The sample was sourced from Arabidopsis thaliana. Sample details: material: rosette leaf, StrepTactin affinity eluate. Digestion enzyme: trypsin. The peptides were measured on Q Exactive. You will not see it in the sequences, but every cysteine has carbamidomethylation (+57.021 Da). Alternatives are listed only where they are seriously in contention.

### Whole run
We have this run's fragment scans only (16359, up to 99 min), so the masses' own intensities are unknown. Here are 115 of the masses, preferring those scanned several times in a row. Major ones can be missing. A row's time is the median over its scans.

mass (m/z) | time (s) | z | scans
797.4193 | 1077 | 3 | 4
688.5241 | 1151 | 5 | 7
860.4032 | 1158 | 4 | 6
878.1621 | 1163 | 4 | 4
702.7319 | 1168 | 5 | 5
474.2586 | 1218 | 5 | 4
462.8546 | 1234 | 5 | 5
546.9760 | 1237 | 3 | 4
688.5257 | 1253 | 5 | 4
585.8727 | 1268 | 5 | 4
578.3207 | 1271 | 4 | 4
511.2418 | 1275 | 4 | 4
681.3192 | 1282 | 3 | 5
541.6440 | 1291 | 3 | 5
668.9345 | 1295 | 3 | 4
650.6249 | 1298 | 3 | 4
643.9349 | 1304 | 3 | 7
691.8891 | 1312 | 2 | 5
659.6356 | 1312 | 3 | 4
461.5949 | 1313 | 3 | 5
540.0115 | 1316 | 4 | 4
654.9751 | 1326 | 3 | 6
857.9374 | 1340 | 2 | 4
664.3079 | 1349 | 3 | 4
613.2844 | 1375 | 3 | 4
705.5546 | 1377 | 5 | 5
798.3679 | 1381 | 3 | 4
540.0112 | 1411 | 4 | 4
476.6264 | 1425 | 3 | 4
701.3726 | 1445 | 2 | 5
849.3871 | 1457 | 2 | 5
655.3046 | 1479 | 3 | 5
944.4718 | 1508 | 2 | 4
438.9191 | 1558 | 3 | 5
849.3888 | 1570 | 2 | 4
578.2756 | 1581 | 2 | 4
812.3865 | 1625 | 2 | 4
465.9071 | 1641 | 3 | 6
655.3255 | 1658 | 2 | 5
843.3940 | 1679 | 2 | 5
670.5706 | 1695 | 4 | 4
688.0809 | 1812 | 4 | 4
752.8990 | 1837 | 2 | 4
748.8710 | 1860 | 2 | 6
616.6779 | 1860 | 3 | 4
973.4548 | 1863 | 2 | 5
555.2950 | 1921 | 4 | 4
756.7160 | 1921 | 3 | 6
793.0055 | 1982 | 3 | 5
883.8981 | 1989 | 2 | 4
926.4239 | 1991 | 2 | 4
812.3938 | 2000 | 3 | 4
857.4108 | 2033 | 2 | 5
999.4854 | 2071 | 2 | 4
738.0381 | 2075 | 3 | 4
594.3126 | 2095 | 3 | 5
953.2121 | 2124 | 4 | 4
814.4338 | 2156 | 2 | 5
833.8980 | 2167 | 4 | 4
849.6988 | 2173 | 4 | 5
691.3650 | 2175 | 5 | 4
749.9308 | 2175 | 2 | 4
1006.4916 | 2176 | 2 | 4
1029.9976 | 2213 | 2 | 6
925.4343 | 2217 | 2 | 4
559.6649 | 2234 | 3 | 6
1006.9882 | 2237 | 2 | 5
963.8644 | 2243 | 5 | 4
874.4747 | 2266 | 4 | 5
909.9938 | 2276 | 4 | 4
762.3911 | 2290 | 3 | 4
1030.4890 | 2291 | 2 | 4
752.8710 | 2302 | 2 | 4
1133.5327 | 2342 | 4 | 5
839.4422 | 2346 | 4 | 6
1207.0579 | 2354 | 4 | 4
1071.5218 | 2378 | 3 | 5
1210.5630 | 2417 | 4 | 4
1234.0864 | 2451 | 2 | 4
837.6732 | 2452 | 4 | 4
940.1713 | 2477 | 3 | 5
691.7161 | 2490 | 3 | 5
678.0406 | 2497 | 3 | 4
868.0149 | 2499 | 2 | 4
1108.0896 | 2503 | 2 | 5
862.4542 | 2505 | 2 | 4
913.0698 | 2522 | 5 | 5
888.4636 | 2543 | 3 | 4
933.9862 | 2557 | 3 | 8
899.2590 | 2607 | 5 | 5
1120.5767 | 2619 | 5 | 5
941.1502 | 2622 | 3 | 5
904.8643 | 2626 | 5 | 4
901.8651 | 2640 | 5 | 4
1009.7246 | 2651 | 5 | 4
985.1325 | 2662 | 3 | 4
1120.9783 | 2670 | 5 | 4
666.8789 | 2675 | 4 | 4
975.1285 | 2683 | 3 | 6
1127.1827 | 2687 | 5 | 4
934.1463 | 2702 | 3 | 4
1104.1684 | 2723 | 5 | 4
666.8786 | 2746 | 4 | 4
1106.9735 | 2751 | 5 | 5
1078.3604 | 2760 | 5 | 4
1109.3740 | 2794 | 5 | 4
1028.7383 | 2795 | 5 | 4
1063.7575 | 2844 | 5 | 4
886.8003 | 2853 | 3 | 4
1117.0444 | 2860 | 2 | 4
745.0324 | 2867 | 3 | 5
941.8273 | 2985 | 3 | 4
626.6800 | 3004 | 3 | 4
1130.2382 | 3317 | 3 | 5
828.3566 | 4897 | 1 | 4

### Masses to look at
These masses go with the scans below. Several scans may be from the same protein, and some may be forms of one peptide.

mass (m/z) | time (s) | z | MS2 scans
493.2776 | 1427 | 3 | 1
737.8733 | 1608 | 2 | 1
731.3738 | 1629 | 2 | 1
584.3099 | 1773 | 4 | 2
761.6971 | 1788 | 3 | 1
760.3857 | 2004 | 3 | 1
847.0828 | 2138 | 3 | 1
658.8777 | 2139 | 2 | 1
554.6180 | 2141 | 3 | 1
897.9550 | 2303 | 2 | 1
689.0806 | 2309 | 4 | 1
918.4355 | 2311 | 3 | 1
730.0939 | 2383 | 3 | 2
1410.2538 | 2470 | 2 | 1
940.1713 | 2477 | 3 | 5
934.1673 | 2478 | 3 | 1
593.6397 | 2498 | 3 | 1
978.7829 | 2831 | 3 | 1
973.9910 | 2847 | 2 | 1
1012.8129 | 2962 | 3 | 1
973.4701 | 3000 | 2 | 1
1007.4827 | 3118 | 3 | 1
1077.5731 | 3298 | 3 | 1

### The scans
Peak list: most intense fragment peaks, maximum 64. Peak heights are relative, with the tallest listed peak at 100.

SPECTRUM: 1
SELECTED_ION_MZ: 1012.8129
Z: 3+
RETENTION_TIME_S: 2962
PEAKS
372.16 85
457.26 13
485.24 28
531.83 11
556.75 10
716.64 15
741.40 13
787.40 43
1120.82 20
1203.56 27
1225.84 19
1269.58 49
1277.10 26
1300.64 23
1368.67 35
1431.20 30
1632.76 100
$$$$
Fragment ions: 787.40 y6, 1269.58 y10, 1632.76 y13, 372.16 b3, 485.24 b4
Call: [-17.0265]-QM[+15.9949]LLFSSDQELLTYVTDEHPEWEVK
Match confidence: 60%
From: 26S proteasome non-ATPase regulatory subunit 8 homolog A (RPN12A, Q9SGW3), if the peptide is right

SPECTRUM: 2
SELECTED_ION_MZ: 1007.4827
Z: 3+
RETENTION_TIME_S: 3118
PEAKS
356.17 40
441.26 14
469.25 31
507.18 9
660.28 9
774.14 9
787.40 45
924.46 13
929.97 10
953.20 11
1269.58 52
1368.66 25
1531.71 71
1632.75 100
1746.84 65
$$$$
Fragment ions: 787.40 y6, 924.46 y7, 1269.58 y10, 1368.66 y11, 1531.71 y12, 1632.75 y13, 929.97 y15²⁺, 469.25 b4
Call: [-17.0265]-QMLLFSSDQELLTYVTDEHPEWEVK
Match confidence: 90%
From: 26S proteasome non-ATPase regulatory subunit 8 homolog A (RPN12A, Q9SGW3)

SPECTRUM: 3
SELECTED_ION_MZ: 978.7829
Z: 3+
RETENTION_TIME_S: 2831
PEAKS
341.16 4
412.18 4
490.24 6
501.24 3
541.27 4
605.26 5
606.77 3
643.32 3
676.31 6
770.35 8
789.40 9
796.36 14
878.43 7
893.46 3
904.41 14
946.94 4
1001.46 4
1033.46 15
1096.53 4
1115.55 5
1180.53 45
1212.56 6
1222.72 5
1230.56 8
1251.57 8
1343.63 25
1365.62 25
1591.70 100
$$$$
Fragment ions: 490.24 y3, 605.26 y4, 676.31 y5, 789.40 y6, 904.41 y7, 1033.46 y8, 1180.53 y9, 1251.57 y10, 1365.62 y11, 1591.70 y13, 796.36 y13²⁺, 770.35 b6, 1230.56 b10, 1343.63 b11, 606.77 b10-H2O²⁺
Call: NDPWKEPFESLPENAFEDIADWER
Match confidence: 99%
From: Phosphoglucan phosphatase LSF2, chloroplastic (LSF2, Q9SRK5)

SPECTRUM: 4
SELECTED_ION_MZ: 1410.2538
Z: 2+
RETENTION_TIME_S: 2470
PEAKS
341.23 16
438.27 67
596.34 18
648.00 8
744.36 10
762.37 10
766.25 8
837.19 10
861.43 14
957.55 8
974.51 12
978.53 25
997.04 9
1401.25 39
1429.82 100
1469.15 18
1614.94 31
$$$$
Fragment ions: 438.27 y4, 596.34 y6, 978.53 y10, 1429.82 y15, 1614.94 y17, 762.37 b7, 861.43 b8, 974.51 b9, 744.36 b7-H2O, 1401.25 p-NH3²⁺
Call: EYGLIDAVIDDGKPGLIAPIGDGTPPPK via the M+1 peak
Match confidence: 90%
From: ATP-dependent Clp protease proteolytic subunit 3, chloroplastic (CLPP3, Q9SXJ6)

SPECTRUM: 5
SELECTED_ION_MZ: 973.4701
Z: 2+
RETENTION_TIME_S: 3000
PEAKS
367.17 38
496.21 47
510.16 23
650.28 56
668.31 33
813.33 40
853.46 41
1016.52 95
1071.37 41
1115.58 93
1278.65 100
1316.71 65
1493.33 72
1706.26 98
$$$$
Fragment ions: 853.46 y7, 1016.52 y8, 1115.58 y9, 1278.65 y10, 496.21 b5, 668.31 b7, 650.28 b7-H2O, 813.33 b8-H2O
Call: [-17.0265]-QTAPDATYVYFM[+15.9949]DLLAK
Match confidence: 90%
From: 26S proteasome non-ATPase regulatory subunit 8 homolog A (RPN12A, Q9SGW3)

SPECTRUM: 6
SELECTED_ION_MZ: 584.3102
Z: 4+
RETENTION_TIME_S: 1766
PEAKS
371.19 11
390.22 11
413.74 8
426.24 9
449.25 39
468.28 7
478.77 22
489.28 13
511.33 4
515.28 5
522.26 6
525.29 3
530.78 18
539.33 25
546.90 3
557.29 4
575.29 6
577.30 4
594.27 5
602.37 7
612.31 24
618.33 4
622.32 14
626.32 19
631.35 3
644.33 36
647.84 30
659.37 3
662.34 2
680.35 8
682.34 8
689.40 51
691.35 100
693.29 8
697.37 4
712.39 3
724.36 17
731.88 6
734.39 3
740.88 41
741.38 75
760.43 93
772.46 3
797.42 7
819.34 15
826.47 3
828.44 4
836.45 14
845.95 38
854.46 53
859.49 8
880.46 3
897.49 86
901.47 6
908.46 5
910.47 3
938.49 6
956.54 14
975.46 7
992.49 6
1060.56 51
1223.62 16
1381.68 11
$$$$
Fragment ions: 390.22 y3, 489.28 y4, 602.37 y5, 689.40 y6, 760.43 y7, 897.49 y8, 449.25 y8²⁺, 1060.56 y9, 530.78 y9²⁺, 1223.62 y10, 612.31 y10²⁺, 647.84 y11²⁺, 1381.68 y12, 691.35 y12²⁺, 740.88 y13²⁺, 797.42 y14²⁺, 845.95 y15²⁺, 910.47 y16²⁺, 515.28 b5, 644.33 b6, 741.38 b7, 371.19 b7²⁺, 854.46 b8, 880.46 y8-NH3, 522.26 y9-NH3²⁺, 682.34 y12-H2O²⁺, 731.88 y13-H2O²⁺, 901.47 y16-H2O²⁺, 626.32 b6-H2O, 724.36 b7-NH3, 836.45 b8-H2O, 826.47 a8, 468.28 KEPI internal
Call: SDIAKEPIVSAYYHASIVSQR
Match confidence: 99%
From: Serine acetyltransferase 3, mitochondrial (SAT3, Q39218)

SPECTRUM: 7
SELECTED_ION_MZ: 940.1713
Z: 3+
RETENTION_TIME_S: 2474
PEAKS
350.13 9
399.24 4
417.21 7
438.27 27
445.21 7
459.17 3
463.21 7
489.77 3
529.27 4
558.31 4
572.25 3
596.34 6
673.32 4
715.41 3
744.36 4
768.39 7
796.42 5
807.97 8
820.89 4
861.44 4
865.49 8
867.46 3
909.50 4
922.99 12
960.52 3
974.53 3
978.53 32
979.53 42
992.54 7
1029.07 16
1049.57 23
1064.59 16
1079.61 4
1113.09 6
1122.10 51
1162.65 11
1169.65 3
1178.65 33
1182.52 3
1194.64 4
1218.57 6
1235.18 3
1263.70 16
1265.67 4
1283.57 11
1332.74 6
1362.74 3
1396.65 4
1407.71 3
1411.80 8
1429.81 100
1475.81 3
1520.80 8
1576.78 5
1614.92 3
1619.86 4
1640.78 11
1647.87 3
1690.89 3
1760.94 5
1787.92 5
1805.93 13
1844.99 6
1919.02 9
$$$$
Fragment ions: 438.27 y4, 596.34 y6, 768.39 y8, 978.53 y10, 489.77 y10²⁺, 1049.57 y11, 1162.65 y12, 1429.81 y15, 715.41 y15²⁺, 1614.92 y17, 807.97 y17²⁺, 865.49 y18²⁺, 1844.99 y19, 922.99 y19²⁺, 979.53 y20²⁺, 1029.07 y21²⁺, 1064.59 y22²⁺, 1122.10 y23²⁺, 1178.65 y24²⁺, 1235.18 y25²⁺, 1263.70 y26²⁺, 350.13 b3, 861.44 b8, 974.53 b9, 960.52 y10-H2O, 1411.80 y15-H2O, 1113.09 y23-H2O²⁺, 1169.65 y24-H2O²⁺, 445.21 b4-H2O, 673.32 b6-H2O, 744.36 b7-H2O
Call: EYGLIDAVIDDGKPGLIAPIGDGTPPPK
Match confidence: 99%
From: ATP-dependent Clp protease proteolytic subunit 3, chloroplastic (CLPP3, Q9SXJ6)

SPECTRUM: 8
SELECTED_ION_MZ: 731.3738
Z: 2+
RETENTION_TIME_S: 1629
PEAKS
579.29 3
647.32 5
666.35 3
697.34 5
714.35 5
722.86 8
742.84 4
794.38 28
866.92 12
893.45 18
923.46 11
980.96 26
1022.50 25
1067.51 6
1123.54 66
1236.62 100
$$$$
Fragment ions: 579.29 y4, 794.38 y6, 893.45 y7, 1022.50 y8, 1123.54 y9, 1236.62 y10, 722.86 p-NH3²⁺
Call: PQLTEVSQQFER
Match confidence: 99%
From: 26S proteasome non-ATPase regulatory subunit 8 homolog A (RPN12A, Q9SGW3)

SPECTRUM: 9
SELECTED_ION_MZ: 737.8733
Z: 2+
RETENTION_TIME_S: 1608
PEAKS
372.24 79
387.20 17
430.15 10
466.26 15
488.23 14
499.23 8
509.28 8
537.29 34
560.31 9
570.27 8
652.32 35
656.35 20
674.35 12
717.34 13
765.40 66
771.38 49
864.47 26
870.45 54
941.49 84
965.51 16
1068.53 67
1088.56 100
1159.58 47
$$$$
Fragment ions: 509.28 y5, 656.35 y6, 771.38 y7, 870.45 y8, 941.49 y9, 1088.56 y10, 1159.58 y11, 499.23 VDFH internal
Call: VSEAFAVDFHPGAK
Match confidence: 99%
From: Serine acetyltransferase 3, mitochondrial (SAT3, Q39218)

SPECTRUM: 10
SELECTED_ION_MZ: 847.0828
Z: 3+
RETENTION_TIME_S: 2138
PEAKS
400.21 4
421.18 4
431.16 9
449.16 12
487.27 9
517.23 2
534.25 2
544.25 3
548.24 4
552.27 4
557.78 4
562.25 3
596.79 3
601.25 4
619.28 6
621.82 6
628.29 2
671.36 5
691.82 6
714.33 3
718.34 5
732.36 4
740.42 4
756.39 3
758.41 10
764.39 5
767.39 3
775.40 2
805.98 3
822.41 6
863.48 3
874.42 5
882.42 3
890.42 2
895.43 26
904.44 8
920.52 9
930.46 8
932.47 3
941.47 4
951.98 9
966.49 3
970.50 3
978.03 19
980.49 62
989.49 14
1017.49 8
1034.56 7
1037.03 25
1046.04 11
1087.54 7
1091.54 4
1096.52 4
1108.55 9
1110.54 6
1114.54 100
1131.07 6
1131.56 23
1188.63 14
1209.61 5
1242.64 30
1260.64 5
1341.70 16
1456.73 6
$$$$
Fragment ions: nothing assigned
Call: no reliable match

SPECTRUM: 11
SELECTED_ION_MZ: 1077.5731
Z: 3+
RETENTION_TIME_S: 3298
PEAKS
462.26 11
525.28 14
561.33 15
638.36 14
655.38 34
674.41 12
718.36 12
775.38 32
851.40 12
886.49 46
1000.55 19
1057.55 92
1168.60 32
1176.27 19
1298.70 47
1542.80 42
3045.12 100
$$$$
Fragment ions: 462.26 y4, 561.33 y5, 674.41 y6, 886.49 y8, 1000.55 y9, 1057.55 y10, 1298.70 y12, 655.38 b6, 1542.80 b14, 1168.60 y11-NH3, 638.36 b6-NH3
Call: LSNLNLPSNTLFDLFSGVLQGNPDIVESVK
Match confidence: 90%
From: Serine acetyltransferase 3, mitochondrial (SAT3, Q39218)

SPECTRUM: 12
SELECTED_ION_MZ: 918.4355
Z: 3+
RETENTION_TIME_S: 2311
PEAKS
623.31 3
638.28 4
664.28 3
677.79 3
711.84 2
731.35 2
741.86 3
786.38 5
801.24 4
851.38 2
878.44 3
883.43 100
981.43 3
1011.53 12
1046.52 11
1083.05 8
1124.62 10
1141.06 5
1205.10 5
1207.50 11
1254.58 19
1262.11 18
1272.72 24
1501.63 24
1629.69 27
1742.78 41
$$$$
Fragment ions: 623.31 y5, 786.38 y6, 883.43 y7, 1011.53 y8, 1124.62 y9, 1083.05 y17²⁺, 1262.11 y20²⁺, 1207.50 b10, 677.79 b11²⁺, 1501.63 b12, 1629.69 b13, 1742.78 b14, 1254.58 b20²⁺, 638.28 PYYVD internal
Call: TEDQDAFERDFFQLKPYYVDAR
Match confidence: 99%
From: 26S proteasome non-ATPase regulatory subunit 8 homolog A (RPN12A, Q9SGW3)

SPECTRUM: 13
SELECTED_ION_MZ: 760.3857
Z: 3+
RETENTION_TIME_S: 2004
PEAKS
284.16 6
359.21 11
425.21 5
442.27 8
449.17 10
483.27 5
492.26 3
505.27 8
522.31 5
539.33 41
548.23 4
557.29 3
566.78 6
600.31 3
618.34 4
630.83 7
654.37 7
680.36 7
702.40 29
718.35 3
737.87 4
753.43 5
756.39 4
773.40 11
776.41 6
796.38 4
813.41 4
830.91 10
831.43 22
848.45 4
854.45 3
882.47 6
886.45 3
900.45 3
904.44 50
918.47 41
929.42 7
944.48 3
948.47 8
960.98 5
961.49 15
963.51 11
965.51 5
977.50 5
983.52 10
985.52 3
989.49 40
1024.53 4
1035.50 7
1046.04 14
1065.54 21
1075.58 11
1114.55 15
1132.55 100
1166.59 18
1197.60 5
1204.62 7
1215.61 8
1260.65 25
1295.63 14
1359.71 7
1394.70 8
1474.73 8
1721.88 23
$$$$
Fragment ions: 505.27 y5, 618.34 y6, 776.41 y8, 948.47 y10, 1035.50 y11, 1132.55 y12, 566.78 y12²⁺, 1260.65 y13, 630.83 y13²⁺, 1359.71 y14, 680.36 y14²⁺, 1474.73 y15, 737.87 y15²⁺, 773.40 y16²⁺, 830.91 y17²⁺, 904.44 y18²⁺, 960.98 y19²⁺, 989.49 y20²⁺, 1046.04 y21²⁺, 1114.55 y12-H2O, 284.16 b3-H2O
Call: STLGIFDADVKPSGDSALSVDGK
Match confidence: 99%
From: Glyceraldehyde-3-phosphate dehydrogenase GAPA2, chloroplastic (GAPA2, Q9LPW0)

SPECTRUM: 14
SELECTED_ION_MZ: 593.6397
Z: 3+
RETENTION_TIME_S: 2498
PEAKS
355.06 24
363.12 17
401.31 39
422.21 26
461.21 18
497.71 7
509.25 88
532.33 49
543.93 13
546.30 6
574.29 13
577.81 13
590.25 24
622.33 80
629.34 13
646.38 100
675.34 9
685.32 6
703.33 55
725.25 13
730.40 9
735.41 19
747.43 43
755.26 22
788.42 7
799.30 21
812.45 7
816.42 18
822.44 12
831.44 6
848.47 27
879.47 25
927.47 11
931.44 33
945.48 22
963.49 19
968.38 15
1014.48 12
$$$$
Fragment ions: 532.33 y4, 646.38 y5, 747.43 y6, 848.47 y7, 963.49 y8, 574.29 b5, 703.33 b6, 816.42 b7, 931.44 b8, 629.34 y5-NH3, 730.40 y6-NH3, 831.44 y7-NH3, 945.48 y8-H2O, 685.32 b6-H2O, 1014.48 b9-H2O, 675.34 a6, 788.42 a7
Call: LPSFEELDTTNMLLR
Match confidence: 99%
From: ATP-dependent Clp protease proteolytic subunit 3, chloroplastic (CLPP3, Q9SXJ6)

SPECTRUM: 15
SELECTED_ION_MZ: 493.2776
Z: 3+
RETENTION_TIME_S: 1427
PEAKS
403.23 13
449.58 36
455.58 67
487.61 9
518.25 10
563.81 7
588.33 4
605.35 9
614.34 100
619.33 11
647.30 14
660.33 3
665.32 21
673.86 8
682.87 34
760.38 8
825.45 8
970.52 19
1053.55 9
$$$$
Fragment ions: 403.23 y3, 518.25 y4, 647.30 y5, 760.38 y6, 970.52 y8, 563.81 y9²⁺, 614.34 y10²⁺, 682.87 y11²⁺, 455.58 y11³⁺, 605.35 b5, 673.86 y11-H2O²⁺, 588.33 b5-NH3
Call: LHTRPLLEDLDR
Match confidence: 99%
From: Serine acetyltransferase 3, mitochondrial (SAT3, Q39218)

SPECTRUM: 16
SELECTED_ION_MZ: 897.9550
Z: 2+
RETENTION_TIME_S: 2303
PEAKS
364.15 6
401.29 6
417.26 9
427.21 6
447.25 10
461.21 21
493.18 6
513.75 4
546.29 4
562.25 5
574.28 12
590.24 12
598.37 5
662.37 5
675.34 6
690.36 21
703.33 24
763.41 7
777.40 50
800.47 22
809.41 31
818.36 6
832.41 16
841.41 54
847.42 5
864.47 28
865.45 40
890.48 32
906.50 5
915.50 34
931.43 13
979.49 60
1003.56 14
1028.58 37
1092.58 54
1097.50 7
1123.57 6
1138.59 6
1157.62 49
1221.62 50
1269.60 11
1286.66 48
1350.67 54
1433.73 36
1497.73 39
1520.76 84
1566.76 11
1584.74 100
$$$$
Relative to scan 14, the neutral mass is about 16.00 Da heavier. Recurring here: scan 14's b5, b6 and b8. Moved by the same mass: scan 14's y5 to 662.37, y6 to 763.41, y7 to 864.47, y8 to 979.49.
Fragment ions: 401.29 y3, 662.37 y5, 763.41 y6, 864.47 y7, 979.49 y8, 1092.58 y9, 1221.62 y10, 1350.67 y11, 1497.73 y12, 1584.74 y13, 841.41 y14²⁺, 574.28 b5, 703.33 b6, 931.43 b8, 598.37 y5-CH4SO, 800.47 y7-CH4SO, 847.42 y7-NH3, 915.50 y8-CH4SO, 1028.58 y9-CH4SO, 1157.62 y10-CH4SO, 1286.66 y11-CH4SO, 1433.73 y12-CH4SO, 1520.76 y13-CH4SO, 1566.76 y13-H2O, 809.41 y14-CH4SO²⁺, 832.41 y14-H2O²⁺, 546.29 a5, 675.34 a6, 461.21 PSFE internal
Call: LPSFEELDTTNM[+15.9949]LLR
Match confidence: 99%
From: ATP-dependent Clp protease proteolytic subunit 3, chloroplastic (CLPP3, Q9SXJ6)

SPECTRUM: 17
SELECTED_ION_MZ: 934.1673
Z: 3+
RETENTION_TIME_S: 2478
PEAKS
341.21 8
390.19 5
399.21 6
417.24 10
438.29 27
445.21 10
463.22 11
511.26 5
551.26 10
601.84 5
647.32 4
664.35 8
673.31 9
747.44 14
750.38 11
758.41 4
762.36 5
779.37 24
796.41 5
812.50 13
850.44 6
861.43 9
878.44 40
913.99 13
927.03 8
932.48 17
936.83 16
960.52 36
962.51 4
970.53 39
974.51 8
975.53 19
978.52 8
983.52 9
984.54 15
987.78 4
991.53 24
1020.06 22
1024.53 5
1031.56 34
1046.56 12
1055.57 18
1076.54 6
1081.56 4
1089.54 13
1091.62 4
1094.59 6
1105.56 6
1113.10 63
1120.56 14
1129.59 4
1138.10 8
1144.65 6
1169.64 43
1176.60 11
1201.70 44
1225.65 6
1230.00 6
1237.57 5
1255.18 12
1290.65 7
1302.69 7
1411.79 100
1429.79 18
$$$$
Fragment ions: nothing assigned
Call: no reliable match

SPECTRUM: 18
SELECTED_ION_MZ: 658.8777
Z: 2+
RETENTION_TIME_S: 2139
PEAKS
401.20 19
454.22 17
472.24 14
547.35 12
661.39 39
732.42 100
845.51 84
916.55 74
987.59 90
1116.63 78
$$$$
Fragment ions: 547.35 y5, 661.39 y6, 732.42 y7, 845.51 y8, 916.55 y9, 987.59 y10, 1116.63 y11, 401.20 b4, 472.24 b5
Call: SLEAALANTLSVK
Match confidence: 99%
From: Serine acetyltransferase 3, mitochondrial (SAT3, Q39218)

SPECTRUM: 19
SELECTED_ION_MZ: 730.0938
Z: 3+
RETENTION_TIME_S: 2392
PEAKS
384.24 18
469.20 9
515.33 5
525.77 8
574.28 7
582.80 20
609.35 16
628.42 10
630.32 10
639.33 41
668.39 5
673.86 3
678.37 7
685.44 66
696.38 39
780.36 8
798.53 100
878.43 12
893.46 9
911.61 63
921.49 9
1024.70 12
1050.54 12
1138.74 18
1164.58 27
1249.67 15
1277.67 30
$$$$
Fragment ions: 515.33 y4, 628.42 y5, 685.44 y6, 798.53 y7, 911.61 y8, 1024.70 y9, 1138.74 y10, 384.24 b3, 609.35 b5, 696.38 b6, 921.49 b8, 1050.54 b9, 525.77 b9²⁺, 1164.58 b10, 582.80 b10²⁺, 1277.67 b11, 639.33 b11²⁺, 678.37 b6-H2O, 574.28 b10-NH3²⁺, 630.32 b11-H2O²⁺, 1249.67 a11
Call: NRIPQSPQENLILGLNLLR
Match confidence: 99%
From: 26S proteasome non-ATPase regulatory subunit 8 homolog A (RPN12A, Q9SGW3)

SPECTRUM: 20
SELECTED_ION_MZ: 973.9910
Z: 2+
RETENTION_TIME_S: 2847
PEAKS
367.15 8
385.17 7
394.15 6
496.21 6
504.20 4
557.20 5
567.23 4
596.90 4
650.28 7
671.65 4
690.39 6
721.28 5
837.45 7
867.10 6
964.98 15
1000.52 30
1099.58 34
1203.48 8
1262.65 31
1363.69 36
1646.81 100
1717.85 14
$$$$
Fragment ions: 690.39 y6, 837.45 y7, 1000.52 y8, 1099.58 y9, 1262.65 y10, 1363.69 y11, 1646.81 y14, 1717.85 y15, 964.98 p-H2O²⁺, 385.17 TAPD internal
Call: QTAPDATYVYFMDLLAK
Match confidence: 90%
From: 26S proteasome non-ATPase regulatory subunit 8 homolog A (RPN12A, Q9SGW3)

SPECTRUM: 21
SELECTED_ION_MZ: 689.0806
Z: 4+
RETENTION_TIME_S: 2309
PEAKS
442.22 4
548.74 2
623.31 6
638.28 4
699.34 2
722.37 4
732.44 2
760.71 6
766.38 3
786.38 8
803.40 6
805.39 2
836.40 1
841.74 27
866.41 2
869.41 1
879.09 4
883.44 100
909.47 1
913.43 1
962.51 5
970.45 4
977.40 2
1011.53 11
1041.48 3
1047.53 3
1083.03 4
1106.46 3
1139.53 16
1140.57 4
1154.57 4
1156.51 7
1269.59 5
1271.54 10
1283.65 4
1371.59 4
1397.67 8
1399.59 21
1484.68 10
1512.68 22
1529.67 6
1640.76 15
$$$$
The same neutral mass as scan 12, in a different charge state and at about the same time. Shared peaks include scan 12's y5, y6, y7, y8 and y17²⁺.
Fragment ions: 623.31 y5, 786.38 y6, 883.44 y7, 442.22 y7²⁺, 1011.53 y8, 909.47 y14²⁺, 1047.53 y16²⁺, 1083.03 y17²⁺, 722.37 y17³⁺, 1140.57 y18²⁺, 760.71 y18³⁺, 803.40 y19³⁺, 841.74 y20³⁺, 866.41 y7-NH3
Call: TEDQDAFERDFFQLKPYYVDAR
Match confidence: 90%
From: 26S proteasome non-ATPase regulatory subunit 8 homolog A (RPN12A, Q9SGW3)

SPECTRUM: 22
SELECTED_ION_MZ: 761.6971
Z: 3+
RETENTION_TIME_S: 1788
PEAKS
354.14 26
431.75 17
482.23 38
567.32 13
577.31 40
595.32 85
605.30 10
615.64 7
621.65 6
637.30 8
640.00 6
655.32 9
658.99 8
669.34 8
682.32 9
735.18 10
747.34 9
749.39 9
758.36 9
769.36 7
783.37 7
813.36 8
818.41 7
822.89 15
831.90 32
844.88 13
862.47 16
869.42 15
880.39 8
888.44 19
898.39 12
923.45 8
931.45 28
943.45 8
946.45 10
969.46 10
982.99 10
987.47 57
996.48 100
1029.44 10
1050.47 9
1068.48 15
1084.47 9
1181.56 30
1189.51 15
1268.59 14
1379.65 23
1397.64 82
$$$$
Fragment ions: 758.36 y6, 1189.51 y10, 844.88 y15²⁺, 354.14 b3, 482.23 b4, 595.32 b5, 749.39 b7, 862.47 b8, 431.75 b8²⁺, 605.30 b11²⁺, 669.34 b12²⁺, 831.90 b15²⁺, 888.44 b16²⁺, 996.48 b18²⁺, 577.31 b5-H2O, 822.89 b15-H2O²⁺, 923.45 b17-NH3²⁺, 987.47 b18-H2O²⁺, 567.32 a5
Call: THDKIPGLTMDQTSHISEWS
Match confidence: 99%
From: Serine acetyltransferase 3, mitochondrial (SAT3, Q39218)

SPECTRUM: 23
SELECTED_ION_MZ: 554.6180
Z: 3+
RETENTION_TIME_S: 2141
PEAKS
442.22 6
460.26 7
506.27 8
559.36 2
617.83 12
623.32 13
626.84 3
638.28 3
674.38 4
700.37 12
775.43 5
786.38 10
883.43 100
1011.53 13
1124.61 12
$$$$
Relative to scan 12, the neutral mass is about 1091.45 Da lighter. Recurring here: scan 12's y5, y6, y7, y8 and y9.
Fragment ions: 623.32 y5, 786.38 y6, 883.43 y7, 442.22 y7²⁺, 1011.53 y8, 506.27 y8²⁺, 1124.61 y9, 626.84 y10²⁺, 700.37 y11²⁺, 617.83 y10-H2O²⁺, 638.28 PYYVD internal
Call: DFFQLKPYYVDAR
Match confidence: 99%
From: 26S proteasome non-ATPase regulatory subunit 8 homolog A (RPN12A, Q9SGW3)

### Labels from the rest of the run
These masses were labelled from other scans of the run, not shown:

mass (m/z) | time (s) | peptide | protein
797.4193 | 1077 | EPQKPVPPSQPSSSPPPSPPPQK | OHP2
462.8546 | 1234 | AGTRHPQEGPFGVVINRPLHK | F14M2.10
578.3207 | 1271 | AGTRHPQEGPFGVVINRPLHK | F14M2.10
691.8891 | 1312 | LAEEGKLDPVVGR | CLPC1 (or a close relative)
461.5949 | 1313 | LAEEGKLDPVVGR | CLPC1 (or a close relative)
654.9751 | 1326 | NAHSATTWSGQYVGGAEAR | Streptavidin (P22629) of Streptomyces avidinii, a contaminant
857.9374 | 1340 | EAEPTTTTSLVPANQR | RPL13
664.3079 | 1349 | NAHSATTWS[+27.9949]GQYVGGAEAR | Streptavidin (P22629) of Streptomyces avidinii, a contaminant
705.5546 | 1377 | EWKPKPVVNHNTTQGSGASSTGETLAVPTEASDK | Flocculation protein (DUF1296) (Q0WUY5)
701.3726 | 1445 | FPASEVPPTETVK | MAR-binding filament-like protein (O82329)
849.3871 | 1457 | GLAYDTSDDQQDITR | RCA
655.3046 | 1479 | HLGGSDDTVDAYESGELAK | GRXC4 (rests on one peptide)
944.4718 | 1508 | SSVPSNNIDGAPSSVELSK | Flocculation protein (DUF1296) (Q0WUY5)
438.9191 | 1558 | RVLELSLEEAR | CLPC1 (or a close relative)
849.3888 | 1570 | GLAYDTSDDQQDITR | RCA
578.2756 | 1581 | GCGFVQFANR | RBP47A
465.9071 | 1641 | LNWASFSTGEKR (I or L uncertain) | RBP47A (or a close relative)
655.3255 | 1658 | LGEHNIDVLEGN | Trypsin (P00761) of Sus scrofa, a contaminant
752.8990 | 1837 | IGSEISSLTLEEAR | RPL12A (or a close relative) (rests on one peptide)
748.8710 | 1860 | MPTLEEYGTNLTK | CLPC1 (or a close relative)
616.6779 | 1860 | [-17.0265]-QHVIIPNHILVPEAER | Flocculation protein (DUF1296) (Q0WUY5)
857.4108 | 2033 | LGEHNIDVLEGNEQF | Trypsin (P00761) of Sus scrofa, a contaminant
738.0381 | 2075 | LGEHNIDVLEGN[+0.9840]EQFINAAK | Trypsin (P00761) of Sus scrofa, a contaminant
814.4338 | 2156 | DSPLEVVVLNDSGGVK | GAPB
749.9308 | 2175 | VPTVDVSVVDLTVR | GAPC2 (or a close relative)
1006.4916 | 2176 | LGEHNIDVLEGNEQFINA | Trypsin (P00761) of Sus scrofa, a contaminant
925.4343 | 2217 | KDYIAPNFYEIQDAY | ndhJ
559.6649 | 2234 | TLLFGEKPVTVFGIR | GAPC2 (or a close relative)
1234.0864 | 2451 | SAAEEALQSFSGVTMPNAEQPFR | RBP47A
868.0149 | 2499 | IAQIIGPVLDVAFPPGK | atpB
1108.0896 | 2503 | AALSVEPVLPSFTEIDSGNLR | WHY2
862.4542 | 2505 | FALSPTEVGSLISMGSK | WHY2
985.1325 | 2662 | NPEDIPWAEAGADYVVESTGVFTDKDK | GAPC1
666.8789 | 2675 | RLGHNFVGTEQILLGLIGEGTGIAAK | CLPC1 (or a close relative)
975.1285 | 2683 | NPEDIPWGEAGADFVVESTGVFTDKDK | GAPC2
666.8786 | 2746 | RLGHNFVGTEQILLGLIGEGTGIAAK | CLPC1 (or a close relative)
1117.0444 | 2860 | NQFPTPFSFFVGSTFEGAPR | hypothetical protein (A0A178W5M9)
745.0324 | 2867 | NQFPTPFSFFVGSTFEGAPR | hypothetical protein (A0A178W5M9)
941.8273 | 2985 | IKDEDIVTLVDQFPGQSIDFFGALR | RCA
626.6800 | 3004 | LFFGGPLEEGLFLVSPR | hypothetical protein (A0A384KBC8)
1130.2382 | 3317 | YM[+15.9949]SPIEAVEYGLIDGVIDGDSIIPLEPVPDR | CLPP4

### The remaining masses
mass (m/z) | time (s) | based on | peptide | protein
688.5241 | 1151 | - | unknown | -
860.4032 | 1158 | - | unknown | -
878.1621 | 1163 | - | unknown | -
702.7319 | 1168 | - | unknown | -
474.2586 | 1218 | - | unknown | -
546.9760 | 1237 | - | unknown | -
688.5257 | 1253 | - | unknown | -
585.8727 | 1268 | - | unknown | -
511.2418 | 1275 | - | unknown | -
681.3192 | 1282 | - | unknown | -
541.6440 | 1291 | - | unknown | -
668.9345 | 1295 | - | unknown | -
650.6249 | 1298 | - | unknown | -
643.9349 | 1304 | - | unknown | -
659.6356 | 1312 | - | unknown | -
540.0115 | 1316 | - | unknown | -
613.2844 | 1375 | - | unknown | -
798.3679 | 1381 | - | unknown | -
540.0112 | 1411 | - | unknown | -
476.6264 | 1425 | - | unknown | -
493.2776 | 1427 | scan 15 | LHTRPLLEDLDR | SAT3
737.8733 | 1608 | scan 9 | VSEAFAVDFHPGAK | SAT3
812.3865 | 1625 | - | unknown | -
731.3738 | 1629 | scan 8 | PQLTEVSQQFER | RPN12A
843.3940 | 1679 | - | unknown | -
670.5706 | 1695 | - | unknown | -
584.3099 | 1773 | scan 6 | SDIAKEPIVSAYYHASIVSQR | SAT3
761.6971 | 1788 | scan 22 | THDKIPGLTMDQTSHISEWS | SAT3
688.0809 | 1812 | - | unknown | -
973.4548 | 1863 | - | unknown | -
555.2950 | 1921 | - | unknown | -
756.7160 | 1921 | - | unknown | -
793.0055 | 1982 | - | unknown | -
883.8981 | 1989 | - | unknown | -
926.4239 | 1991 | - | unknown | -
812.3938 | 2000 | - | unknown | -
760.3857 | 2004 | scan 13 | STLGIFDADVKPSGDSALSVDGK | GAPA2
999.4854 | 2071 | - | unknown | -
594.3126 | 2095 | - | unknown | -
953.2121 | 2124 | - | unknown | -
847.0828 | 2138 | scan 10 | unknown | -
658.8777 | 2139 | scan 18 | SLEAALANTLSVK | SAT3
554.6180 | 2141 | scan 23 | DFFQLKPYYVDAR | RPN12A
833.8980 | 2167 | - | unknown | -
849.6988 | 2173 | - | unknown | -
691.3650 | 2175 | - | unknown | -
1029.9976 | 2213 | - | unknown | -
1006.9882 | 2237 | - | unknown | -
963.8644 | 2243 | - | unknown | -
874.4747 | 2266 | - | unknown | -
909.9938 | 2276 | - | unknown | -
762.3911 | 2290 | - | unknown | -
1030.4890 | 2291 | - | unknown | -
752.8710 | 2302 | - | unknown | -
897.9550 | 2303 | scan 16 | LPSFEELDTTNM[+15.9949]LLR | CLPP3
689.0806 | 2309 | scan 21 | TEDQDAFERDFFQLKPYYVDAR | RPN12A
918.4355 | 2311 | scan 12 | TEDQDAFERDFFQLKPYYVDAR | RPN12A
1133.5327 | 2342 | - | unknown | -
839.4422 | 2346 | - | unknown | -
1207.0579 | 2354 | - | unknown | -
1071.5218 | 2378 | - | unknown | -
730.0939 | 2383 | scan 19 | NRIPQSPQENLILGLNLLR | RPN12A
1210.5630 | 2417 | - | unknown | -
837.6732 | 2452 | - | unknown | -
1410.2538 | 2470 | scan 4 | EYGLIDAVIDDGKPGLIAPIGDGTPPPK via the M+1 peak | CLPP3
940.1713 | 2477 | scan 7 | EYGLIDAVIDDGKPGLIAPIGDGTPPPK | CLPP3
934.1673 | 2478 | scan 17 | unknown | -
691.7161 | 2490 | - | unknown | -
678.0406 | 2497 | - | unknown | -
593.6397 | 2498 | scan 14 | LPSFEELDTTNMLLR | CLPP3
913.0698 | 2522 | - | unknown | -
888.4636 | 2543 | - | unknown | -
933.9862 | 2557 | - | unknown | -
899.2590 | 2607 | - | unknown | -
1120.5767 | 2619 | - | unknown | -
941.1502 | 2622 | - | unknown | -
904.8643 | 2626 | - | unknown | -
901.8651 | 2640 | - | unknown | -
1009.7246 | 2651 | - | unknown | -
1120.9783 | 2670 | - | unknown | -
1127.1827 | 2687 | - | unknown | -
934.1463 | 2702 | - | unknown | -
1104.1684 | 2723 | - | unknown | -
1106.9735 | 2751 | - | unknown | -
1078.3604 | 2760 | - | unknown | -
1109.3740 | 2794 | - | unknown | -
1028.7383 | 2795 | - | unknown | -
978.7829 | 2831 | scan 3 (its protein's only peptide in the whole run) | NDPWKEPFESLPENAFEDIADWER | LSF2 (rests on one peptide)
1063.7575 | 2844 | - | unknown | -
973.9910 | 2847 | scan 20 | QTAPDATYVYFMDLLAK | RPN12A
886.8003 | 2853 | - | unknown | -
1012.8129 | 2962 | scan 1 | [-17.0265]-QM[+15.9949]LLFSSDQELLTYVTDEHPEWEVK (uncertain) | RPN12A, if the peptide is right
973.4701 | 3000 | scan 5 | [-17.0265]-QTAPDATYVYFM[+15.9949]DLLAK | RPN12A
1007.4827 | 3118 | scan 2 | [-17.0265]-QMLLFSSDQELLTYVTDEHPEWEVK | RPN12A
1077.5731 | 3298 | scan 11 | LSNLNLPSNTLFDLFSGVLQGNPDIVESVK | SAT3
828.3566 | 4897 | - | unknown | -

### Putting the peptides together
- Scans 2, 5, 8, 12, 19, 20, 21 and 23: 6 peptides of 26S proteasome non-ATPase regulatory subunit 8 homolog A (RPN12A, Q9SGW3). These scans cover residues 3-14, 75-115, 165-181 and 205-229 of its 267 residues. Scan 1 may belong here too.
- Scans 4, 7, 14 and 16: 2 peptides of ATP-dependent Clp protease proteolytic subunit 3, chloroplastic (CLPP3, Q9SXJ6). These scans cover residues 78-92 and 248-275 of its 309 residues.
- Scans 6, 9, 11, 15, 18 and 22: 6 peptides of Serine acetyltransferase 3, mitochondrial (SAT3, Q39218). These scans cover residues 107-118, 135-198, 252-265 and 368-387 of its 391 residues.